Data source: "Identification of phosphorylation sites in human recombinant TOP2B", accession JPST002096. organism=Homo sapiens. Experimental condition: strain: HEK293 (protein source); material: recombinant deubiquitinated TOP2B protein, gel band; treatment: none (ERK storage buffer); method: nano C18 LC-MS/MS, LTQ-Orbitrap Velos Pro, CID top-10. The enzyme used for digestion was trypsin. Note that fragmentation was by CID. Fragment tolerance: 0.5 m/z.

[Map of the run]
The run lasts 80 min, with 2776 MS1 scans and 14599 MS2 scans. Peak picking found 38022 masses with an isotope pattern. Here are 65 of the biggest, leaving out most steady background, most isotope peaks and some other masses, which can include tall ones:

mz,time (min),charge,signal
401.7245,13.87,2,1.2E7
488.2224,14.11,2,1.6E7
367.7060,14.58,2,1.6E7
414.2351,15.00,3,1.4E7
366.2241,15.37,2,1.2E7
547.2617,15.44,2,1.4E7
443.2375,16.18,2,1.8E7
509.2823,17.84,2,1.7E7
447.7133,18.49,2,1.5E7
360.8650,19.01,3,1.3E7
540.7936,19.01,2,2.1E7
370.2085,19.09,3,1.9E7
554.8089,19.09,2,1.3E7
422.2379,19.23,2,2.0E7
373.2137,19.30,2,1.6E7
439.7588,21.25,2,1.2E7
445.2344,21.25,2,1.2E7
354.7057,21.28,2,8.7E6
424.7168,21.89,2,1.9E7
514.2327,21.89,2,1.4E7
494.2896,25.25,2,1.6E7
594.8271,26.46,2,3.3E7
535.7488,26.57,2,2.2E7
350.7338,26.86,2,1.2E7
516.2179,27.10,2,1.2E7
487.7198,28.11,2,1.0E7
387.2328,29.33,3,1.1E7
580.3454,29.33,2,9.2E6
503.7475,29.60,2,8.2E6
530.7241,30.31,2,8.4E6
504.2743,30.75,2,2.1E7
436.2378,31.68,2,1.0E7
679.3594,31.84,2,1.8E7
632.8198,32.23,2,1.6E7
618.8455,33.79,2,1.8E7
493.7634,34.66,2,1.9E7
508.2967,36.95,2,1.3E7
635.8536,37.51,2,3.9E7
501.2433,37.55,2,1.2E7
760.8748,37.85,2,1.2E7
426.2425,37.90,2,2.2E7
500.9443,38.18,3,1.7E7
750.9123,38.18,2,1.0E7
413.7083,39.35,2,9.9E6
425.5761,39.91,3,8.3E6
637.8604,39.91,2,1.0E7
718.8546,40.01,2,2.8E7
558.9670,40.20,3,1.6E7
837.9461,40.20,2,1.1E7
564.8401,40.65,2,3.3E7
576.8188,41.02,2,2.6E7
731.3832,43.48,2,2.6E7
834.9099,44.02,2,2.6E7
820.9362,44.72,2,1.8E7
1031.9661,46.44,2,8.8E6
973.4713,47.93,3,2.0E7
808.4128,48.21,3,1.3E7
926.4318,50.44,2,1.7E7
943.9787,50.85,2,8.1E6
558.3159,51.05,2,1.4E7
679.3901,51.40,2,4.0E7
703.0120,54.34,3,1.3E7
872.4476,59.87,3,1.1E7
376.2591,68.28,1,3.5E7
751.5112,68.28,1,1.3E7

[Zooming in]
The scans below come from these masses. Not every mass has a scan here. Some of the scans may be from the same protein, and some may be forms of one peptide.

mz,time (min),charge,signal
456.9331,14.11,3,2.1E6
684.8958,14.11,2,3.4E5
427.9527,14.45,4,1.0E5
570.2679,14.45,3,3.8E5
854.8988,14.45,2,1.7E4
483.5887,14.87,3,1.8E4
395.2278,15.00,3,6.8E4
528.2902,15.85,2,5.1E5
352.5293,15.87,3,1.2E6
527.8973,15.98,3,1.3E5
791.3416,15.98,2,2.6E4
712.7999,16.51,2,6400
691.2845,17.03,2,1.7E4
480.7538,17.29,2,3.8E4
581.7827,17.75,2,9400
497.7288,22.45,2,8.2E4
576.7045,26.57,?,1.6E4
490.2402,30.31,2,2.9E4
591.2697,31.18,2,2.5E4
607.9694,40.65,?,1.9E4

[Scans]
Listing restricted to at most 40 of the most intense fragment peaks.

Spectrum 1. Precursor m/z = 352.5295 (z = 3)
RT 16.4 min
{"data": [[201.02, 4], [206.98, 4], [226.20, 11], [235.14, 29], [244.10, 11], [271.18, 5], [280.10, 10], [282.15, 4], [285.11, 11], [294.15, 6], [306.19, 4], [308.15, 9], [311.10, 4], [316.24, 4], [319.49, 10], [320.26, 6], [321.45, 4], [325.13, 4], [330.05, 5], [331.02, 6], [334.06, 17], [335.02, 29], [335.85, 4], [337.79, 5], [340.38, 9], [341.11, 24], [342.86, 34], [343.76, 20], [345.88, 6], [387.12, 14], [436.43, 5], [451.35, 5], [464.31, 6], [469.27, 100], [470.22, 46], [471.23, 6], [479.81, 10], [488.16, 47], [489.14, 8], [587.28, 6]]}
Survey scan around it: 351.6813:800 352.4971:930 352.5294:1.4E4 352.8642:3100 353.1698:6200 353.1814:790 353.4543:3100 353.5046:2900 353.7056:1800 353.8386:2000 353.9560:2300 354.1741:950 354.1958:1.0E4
Putative peptide: PSSDTVPKPK (99%)
Ions assigned:
y4 2+: 235.14
y2: 244.10
b6 2+: 294.15
b7 2+: 342.86
b4: 387.12
y4: 469.27
y9 2+: 479.81
b5: 488.16
b5 M+1: 489.14
b6: 587.28

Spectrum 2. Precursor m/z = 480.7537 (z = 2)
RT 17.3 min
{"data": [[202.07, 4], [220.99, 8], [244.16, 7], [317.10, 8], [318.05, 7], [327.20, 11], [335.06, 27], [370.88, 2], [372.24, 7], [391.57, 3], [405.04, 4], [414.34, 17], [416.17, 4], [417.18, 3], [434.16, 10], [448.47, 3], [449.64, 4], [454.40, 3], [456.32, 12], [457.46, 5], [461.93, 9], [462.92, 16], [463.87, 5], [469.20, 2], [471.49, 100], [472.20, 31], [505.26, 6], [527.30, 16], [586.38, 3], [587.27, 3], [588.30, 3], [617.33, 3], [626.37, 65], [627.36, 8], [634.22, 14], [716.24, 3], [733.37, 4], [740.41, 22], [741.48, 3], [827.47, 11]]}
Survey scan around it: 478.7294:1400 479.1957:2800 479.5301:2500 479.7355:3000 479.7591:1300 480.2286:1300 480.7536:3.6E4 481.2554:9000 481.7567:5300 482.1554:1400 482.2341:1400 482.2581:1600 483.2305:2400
Putative peptide: KVVEAVNSD (99%)
Ions assigned:
y2: 220.99
y3-H2O: 317.10
b3: 327.20
y3: 335.06
b8 2+: 414.34
y4-H2O: 416.17
y4: 434.16
b4: 456.32
prec-H2O 2+: 471.49
y5: 505.26
b5: 527.30
b6: 626.37
b6 M+1: 627.36
y6: 634.22
y7-NH3: 716.24
y7: 733.37
b7: 740.41
b7 M+1: 741.48
b8: 827.47

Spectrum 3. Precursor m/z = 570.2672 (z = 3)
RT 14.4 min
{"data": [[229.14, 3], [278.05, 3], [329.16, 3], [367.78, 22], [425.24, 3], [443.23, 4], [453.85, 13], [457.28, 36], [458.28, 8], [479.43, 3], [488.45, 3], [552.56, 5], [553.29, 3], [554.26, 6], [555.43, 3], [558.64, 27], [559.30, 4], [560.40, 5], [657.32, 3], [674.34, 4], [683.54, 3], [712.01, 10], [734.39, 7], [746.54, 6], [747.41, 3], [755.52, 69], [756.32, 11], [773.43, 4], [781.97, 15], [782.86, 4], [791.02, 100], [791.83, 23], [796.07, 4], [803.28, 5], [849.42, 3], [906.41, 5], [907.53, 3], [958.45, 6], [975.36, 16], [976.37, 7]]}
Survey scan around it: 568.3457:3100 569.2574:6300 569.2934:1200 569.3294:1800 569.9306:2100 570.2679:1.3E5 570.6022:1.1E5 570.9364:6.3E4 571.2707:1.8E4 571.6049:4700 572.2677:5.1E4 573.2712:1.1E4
Putative peptide: KASGSENEGDYNPGRK (99%)
Ions assigned:
y4 2+: 229.14
y6 2+: 367.78
y7 2+: 425.24
y8 2+: 453.85
y4: 457.28
y4 M+1: 458.28
y5-H2O: 553.29
y5-NH3: 554.26
b6: 560.40
b7-NH3: 657.32
b7: 674.34
y12 2+: 683.54
y13 2+: 712.01
y6: 734.39
y14 2+: 755.52
b15 2+ or y15-H2O 2+: 781.97
y15 2+: 791.02
b8: 803.28
y7: 849.42
y8: 906.41
y8 M+1: 907.53
b10: 975.36
b10 M+1: 976.37

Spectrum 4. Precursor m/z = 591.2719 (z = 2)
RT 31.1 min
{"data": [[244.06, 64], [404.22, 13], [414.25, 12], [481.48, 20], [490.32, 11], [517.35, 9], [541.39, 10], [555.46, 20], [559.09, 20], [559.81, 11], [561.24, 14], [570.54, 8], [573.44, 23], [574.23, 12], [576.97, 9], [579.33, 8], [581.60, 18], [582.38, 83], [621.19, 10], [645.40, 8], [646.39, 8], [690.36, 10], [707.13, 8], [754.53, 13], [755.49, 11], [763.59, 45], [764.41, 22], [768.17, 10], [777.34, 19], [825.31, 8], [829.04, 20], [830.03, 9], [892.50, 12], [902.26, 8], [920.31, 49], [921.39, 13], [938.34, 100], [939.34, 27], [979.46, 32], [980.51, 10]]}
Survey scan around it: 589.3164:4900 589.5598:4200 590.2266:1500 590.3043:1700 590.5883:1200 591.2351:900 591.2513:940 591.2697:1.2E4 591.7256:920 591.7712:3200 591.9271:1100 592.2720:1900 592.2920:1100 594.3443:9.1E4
Putative peptide: SDSDSEFGIPK (99%)
Ions assigned:
y2: 244.06
y4: 414.25
y9 2+: 490.32
y5: 561.24
prec-H2O 2+: 582.38
b6: 621.19
y6: 690.36
b7: 768.17
y7: 777.34
b8: 825.31
y8: 892.50
b9-H2O: 920.31
b9-H2O M+1: 921.39
b9: 938.34
b9 M+1: 939.34
y9: 979.46
y9 M+1: 980.51

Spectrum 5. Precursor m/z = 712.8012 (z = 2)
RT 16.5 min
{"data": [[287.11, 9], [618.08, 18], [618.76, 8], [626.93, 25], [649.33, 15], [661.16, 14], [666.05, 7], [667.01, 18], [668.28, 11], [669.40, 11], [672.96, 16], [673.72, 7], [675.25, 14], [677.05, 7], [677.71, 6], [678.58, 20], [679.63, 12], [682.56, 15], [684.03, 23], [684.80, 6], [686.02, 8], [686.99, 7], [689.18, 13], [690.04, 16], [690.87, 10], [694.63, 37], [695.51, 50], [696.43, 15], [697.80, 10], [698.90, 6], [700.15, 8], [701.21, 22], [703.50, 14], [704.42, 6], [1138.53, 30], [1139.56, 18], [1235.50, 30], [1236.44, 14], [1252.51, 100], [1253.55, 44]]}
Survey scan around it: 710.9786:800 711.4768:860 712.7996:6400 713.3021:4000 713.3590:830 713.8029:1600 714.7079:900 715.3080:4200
Putative peptide: KASGSENEGDYNPG (50%)
Ions assigned:
y3 or b3: 287.11
b12 2+: 626.93
y11 or b11: 1138.53
b12-NH3: 1235.50
b12-NH3 M+1: 1236.44
b12: 1252.51
b12 M+1: 1253.55

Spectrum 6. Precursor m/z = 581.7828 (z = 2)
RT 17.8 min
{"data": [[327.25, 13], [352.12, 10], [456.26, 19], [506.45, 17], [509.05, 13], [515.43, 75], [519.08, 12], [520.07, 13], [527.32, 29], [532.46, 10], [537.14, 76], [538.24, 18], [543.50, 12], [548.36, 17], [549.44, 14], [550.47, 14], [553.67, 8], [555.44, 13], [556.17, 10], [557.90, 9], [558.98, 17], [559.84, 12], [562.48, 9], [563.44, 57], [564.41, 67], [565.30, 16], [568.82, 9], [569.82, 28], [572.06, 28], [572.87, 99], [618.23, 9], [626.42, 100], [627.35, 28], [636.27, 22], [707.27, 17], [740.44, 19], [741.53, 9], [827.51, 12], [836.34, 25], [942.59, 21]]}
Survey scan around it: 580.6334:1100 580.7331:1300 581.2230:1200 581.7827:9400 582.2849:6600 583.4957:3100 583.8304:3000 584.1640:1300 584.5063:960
Compared with scan 2, the neutral mass is about 202.06 Da heavier. Recurring here: that scan's b3, b4, b5, b6, b7 and b8. Shifted by that mass, divided by the ion's charge: scan 2's b8 2+ to 515.43 (b10 2+ here), y3 to 537.14 (y5 here), y4 to 636.27 (y6 here), y5 to 707.27 (y7 here), y6 to 836.34 (y8 here).
Putative peptide: KVVEAVNSDSD (99%)
Ions assigned:
b3: 327.25
b4: 456.26
b10 2+: 515.43
b5: 527.32
y5: 537.14
y5 M+1: 538.24
prec-H2O 2+: 572.87
y6-H2O: 618.23
b6: 626.42
b6 M+1: 627.35
y6: 636.27
y7: 707.27
b7: 740.44
b7 M+1: 741.53
b8: 827.51
y8: 836.34
b9: 942.59

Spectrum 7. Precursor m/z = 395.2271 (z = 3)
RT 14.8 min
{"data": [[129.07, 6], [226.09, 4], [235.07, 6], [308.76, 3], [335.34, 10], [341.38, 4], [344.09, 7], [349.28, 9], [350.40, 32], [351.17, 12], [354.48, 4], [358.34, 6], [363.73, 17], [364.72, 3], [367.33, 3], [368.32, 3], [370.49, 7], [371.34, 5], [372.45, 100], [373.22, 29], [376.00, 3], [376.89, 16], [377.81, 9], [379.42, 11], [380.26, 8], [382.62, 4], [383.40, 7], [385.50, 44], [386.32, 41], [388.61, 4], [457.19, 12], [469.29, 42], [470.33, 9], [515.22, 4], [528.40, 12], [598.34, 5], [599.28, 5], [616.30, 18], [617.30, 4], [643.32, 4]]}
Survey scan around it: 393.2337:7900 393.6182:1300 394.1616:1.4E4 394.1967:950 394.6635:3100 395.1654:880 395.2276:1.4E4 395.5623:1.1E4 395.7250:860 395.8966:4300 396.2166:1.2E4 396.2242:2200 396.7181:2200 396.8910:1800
Against scan 1, the neutral mass is about 128.09 Da heavier. The peaks in common include scan 1's y4. Shifted by that mass, divided by the ion's charge: scan 1's b4 to 515.22 (b5 here), b5 to 616.30 (b6 here), b6 2+ to 358.34 (b7 2+ here), y2 to 372.45 (y3 here).
Putative peptide: KPSSDTVPKPK (99%)
Ions assigned:
y1-H2O: 129.07
y6 2+: 335.34
b7-H2O 2+: 349.28
b7 2+: 358.34
y3: 372.45
y4: 469.29
y4 M+1: 470.33
b5: 515.22
y10 2+: 528.40
b6-H2O: 598.34
b6: 616.30
b6 M+1: 617.30

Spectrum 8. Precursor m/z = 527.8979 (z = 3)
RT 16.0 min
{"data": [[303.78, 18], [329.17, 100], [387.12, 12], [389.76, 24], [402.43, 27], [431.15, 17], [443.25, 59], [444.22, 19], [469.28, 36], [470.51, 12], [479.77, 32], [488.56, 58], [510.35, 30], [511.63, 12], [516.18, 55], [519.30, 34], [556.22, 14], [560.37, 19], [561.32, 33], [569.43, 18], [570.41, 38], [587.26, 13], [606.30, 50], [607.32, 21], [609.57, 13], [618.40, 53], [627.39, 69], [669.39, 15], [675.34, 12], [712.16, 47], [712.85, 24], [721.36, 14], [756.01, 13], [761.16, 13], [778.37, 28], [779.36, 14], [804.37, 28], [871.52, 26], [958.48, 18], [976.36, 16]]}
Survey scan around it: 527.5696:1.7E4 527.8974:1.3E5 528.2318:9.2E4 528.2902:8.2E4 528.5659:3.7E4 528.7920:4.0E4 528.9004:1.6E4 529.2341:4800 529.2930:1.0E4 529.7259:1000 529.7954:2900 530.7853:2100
Putative peptide: KASGSEN[Deamidated]EGDYNPGR (85%)
Ions assigned:
y5 2+: 303.78
y3: 329.17
y7 2+: 389.76
b5 or b9 2+: 431.15
y4: 443.25
y4 M+1: 444.22
b10-H2O 2+: 479.77
b10 2+: 488.56
y9 2+: 511.63
b6: 560.37
b11-H2O 2+: 561.32
b11 2+: 570.41
y5: 606.30
y5 M+1: 607.32
b12-H2O 2+: 618.40
b12 2+: 627.39
b7: 675.34
y6: 721.36
y7: 778.37
y7 M+1: 779.36
b8: 804.37
b10: 976.36

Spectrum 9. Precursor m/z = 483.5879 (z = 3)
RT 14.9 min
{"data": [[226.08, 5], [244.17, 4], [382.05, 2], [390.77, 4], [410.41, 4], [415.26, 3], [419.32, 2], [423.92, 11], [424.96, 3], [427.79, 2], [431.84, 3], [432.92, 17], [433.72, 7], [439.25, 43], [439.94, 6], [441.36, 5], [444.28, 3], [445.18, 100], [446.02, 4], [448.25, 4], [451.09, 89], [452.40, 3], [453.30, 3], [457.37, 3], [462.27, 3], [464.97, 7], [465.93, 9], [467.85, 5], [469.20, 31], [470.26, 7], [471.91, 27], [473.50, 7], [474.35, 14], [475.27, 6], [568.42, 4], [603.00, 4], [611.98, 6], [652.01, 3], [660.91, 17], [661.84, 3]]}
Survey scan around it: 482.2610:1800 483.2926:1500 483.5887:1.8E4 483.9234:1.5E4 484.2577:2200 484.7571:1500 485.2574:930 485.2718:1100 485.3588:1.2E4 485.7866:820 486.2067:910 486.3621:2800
Putative peptide: KGKPSS[Phospho]DTVPKPK (40%) or KGKPS[Phospho]SDTVPKPK (35%)
The site of the modification is ambiguous.
Ions assigned under the best match:
y2: 244.17
prec-H3PO4 3+: 451.09
y4: 469.20
y4 M+1: 470.26
b12-H3PO4 2+: 603.00
y12 2+: 660.91

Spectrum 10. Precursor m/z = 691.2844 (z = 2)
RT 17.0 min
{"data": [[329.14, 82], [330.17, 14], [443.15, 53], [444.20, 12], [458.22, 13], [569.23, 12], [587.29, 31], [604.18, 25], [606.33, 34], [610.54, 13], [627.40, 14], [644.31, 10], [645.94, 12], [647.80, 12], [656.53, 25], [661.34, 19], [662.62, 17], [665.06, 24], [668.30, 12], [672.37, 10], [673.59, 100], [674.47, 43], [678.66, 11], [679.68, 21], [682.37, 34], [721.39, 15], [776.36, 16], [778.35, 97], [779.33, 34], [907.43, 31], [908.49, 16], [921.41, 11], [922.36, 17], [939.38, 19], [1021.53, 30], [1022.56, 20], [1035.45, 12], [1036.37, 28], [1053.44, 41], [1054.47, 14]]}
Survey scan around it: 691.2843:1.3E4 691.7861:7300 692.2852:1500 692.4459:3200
Compared with scan 8, the neutral mass is about 200.12 Da lighter. Shared peaks include that scan's y3, y4, y5, y6 and y7. Moved by the same mass: that scan's b8 to 604.18 (b6 here), b10 to 776.36 (b8 here).
Putative peptide: SGSENEGDYNPGR (99%)
Ions assigned:
y3: 329.14
y4: 443.15
y4 M+1: 444.20
b5-NH3: 458.22
b6: 604.18
y5: 606.33
b7-NH3: 644.31
y12 2+: 647.80
b7: 661.34
prec-H2O 2+: 682.37
y6: 721.39
b8: 776.36
y7: 778.35
y7 M+1: 779.33
y8: 907.43
y8 M+1: 908.49
b9-H2O: 921.41
b9-NH3: 922.36
b9: 939.38
y9: 1021.53
y9 M+1: 1022.56
b10-H2O: 1035.45
b10-NH3: 1036.37
b10: 1053.44
b10 M+1: 1054.47

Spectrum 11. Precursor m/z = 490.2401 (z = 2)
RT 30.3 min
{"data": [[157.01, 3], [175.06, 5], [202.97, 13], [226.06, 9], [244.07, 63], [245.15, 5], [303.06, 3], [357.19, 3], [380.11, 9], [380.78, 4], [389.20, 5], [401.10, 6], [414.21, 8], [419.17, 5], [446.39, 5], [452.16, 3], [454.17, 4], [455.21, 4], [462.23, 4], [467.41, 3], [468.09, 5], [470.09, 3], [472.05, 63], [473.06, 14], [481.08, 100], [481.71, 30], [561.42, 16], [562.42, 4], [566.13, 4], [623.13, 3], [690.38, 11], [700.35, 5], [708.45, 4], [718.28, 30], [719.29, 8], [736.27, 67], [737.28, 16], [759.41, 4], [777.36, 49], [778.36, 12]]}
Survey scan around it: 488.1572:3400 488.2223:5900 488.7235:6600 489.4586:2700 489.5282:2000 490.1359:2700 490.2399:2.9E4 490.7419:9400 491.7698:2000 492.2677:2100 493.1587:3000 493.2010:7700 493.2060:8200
Relative to scan 4, this peptide measures about 202.06 Da lighter. Recurring here: scan 4's y2, y4, y5, y6 and y7. Moved by the same mass, divided by the ion's charge: scan 4's b6 to 419.17 (b4 here), b7 to 566.13 (b5 here), b8 to 623.13 (b6 here), b9 to 736.27 (b7 here), y9 2+ to 389.20 (y7 2+ here).
Putative peptide: SDSEFGIPK (99%)
Ions assigned:
a2: 175.06
b2: 202.97
y2-H2O: 226.06
y2: 244.07
y3: 357.19
y7-H2O 2+: 380.11
y7 2+: 389.20
b4-H2O: 401.10
y4: 414.21
b4: 419.17
prec-H2O 2+: 481.08
y5: 561.42
y5 M+1: 562.42
b5: 566.13
b6: 623.13
y6: 690.38
b7-H2O: 718.28
b7-H2O M+1: 719.29
b7: 736.27
b7 M+1: 737.28
y7-H2O: 759.41
y7: 777.36
y7 M+1: 778.36

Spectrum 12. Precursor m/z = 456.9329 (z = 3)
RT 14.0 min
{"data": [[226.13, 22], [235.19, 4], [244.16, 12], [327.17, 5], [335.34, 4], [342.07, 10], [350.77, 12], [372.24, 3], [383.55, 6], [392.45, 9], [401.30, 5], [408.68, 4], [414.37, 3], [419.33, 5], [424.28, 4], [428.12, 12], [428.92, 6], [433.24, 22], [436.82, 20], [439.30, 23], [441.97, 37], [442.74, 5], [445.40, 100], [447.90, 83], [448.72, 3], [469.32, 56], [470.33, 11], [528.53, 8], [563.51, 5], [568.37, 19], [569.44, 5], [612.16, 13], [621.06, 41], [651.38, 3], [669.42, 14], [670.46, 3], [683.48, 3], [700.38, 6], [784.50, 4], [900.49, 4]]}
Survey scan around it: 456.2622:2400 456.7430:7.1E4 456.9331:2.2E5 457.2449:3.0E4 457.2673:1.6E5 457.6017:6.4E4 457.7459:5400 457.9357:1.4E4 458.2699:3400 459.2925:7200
Relative to scan 7, this peptide measures about 185.12 Da heavier. Recurring here: scan 7's y3, y4, y6 2+ and y10 2+. Shifted by that mass: scan 7's b5 to 700.38 (b7 here).
Putative peptide: KGKPSSDTVPKPK (99%)
Ions assigned:
y2-H2O: 226.13
y4 2+: 235.19
y2: 244.16
y6 2+: 335.34
b7-H2O 2+ or b7-NH3 2+: 342.07
b7 2+: 350.77
y3: 372.24
b8-H2O 2+ or y7 2+: 392.45
b8 2+: 401.30
b9-H2O 2+: 441.97
y4: 469.32
y10 2+: 528.53
b11 2+: 563.51
y5: 568.37
y5 M+1: 569.44
b12 2+ or y12-H2O 2+: 612.16
y12 2+: 621.06
y6-H2O: 651.38
y6: 669.42
y6 M+1: 670.46
b7: 700.38
y7: 784.50
b9: 900.49

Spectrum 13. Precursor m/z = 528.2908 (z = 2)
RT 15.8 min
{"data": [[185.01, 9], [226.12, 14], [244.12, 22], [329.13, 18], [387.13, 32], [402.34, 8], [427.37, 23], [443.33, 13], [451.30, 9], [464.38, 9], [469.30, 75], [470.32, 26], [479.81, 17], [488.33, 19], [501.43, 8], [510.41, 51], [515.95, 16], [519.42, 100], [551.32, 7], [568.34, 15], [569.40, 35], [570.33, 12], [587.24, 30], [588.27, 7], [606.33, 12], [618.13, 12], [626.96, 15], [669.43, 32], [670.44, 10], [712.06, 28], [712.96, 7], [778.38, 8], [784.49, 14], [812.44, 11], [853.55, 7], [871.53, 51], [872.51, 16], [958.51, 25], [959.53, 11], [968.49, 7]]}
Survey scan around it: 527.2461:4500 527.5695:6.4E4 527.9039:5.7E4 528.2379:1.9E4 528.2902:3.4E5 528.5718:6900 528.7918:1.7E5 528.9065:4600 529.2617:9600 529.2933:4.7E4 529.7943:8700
Same neutral mass as scan 1, at another charge. The peaks in common include scan 1's b4, b5, b6, y4 and y9 2+.
Putative peptide: PSSDTVPKPK (99%)
Ions assigned:
b2: 185.01
y2-H2O: 226.12
y2 or a3: 244.12
b4: 387.13
y8-H2O 2+: 427.37
y4-H2O: 451.30
y4: 469.30
y4 M+1: 470.32
y9 2+: 479.81
b5: 488.33
prec-H2O 2+: 519.42
y5-NH3: 551.32
y5: 568.34
b6: 587.24
b6 M+1: 588.27
y6: 669.43
y6 M+1: 670.44
y7: 784.49
b8: 812.44
y8-H2O: 853.55
y8: 871.53
y8 M+1: 872.51
y9: 958.51
y9 M+1: 959.53

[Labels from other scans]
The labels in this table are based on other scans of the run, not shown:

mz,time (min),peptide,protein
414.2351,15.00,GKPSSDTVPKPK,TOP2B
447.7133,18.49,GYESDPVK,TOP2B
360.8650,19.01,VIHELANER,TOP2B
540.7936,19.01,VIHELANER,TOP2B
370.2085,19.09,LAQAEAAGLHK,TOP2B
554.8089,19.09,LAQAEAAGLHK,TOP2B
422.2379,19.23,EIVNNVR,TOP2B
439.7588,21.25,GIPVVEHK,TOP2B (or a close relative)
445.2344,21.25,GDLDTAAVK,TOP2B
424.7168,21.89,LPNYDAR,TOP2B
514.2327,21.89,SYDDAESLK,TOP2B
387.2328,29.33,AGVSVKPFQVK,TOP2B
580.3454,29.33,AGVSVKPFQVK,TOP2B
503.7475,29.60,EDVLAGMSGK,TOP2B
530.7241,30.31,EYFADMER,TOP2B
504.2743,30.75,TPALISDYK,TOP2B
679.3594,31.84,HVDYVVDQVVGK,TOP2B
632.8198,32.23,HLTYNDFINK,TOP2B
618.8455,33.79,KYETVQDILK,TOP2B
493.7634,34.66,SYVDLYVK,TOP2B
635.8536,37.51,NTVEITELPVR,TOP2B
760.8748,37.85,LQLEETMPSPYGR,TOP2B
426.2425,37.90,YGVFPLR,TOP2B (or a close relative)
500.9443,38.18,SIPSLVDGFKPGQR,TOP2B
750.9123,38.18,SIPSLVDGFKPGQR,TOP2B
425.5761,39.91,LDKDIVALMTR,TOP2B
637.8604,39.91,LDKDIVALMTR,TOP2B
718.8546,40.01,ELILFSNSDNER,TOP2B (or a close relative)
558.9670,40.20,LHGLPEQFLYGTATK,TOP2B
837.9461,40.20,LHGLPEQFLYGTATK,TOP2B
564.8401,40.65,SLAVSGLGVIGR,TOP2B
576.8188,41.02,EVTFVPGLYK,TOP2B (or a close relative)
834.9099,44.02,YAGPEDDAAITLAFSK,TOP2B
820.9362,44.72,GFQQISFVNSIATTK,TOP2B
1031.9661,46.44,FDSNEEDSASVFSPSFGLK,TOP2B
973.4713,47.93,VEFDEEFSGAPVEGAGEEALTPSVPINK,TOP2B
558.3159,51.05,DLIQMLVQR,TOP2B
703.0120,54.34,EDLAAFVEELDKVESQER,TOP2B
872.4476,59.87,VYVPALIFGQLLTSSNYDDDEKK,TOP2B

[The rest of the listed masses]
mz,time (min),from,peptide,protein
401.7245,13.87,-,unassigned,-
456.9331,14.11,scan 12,KGKPSSDTVPKPK,TOP2B
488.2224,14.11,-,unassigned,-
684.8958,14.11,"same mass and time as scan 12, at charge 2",KGKPSSDTVPKPK,TOP2B
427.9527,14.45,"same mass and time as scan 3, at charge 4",KASGSENEGDYNPGRK,TOP2B
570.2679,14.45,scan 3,KASGSENEGDYNPGRK,TOP2B
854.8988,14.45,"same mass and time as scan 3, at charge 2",KASGSENEGDYNPGRK,TOP2B
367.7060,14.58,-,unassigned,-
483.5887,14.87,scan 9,KGKPSS[Phospho]DTVPKPK (only a guess),"TOP2B, if the peptide is right"
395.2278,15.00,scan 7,KPSSDTVPKPK,TOP2B
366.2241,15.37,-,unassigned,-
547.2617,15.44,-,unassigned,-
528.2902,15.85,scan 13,PSSDTVPKPK,TOP2B
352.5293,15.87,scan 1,PSSDTVPKPK,TOP2B
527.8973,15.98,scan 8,KASGSEN[Deamidated]EGDYNPGR,TOP2B
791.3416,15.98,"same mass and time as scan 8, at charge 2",KASGSEN[Deamidated]EGDYNPGR,TOP2B
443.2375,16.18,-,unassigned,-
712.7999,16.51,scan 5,KASGSENEGDYNPG (only a guess),"TOP2B, if the peptide is right"
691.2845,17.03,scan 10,SGSENEGDYNPGR,TOP2B
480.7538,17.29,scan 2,KVVEAVNSD,TOP2B
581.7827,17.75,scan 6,KVVEAVNSDSD,TOP2B
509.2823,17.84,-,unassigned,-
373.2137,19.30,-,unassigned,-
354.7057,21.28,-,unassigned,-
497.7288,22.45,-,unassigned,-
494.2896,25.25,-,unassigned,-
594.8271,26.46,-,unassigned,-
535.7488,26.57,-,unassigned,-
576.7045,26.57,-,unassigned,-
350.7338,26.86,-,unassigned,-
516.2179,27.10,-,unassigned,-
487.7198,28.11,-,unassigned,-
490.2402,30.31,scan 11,SDSEFGIPK,TOP2B
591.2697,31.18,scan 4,SDSDSEFGIPK,TOP2B
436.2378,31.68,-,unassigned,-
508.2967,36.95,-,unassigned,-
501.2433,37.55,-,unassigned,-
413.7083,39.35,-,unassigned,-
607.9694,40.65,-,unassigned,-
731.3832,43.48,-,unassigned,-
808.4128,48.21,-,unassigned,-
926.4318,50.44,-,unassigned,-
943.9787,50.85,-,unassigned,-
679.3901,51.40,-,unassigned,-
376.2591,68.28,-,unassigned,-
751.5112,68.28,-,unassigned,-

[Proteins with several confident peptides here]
- Scans 1, 2, 3, 4, 6, 7, 8, 10, 11, 12 and 13: 10 peptides of DNA topoisomerase 2-beta (TOP2B, Q02880). These scans cover residues 1496-1508, 1515-1532 and 1548-1563 of its 1626 residues. Scans 5 and 9 may belong here too.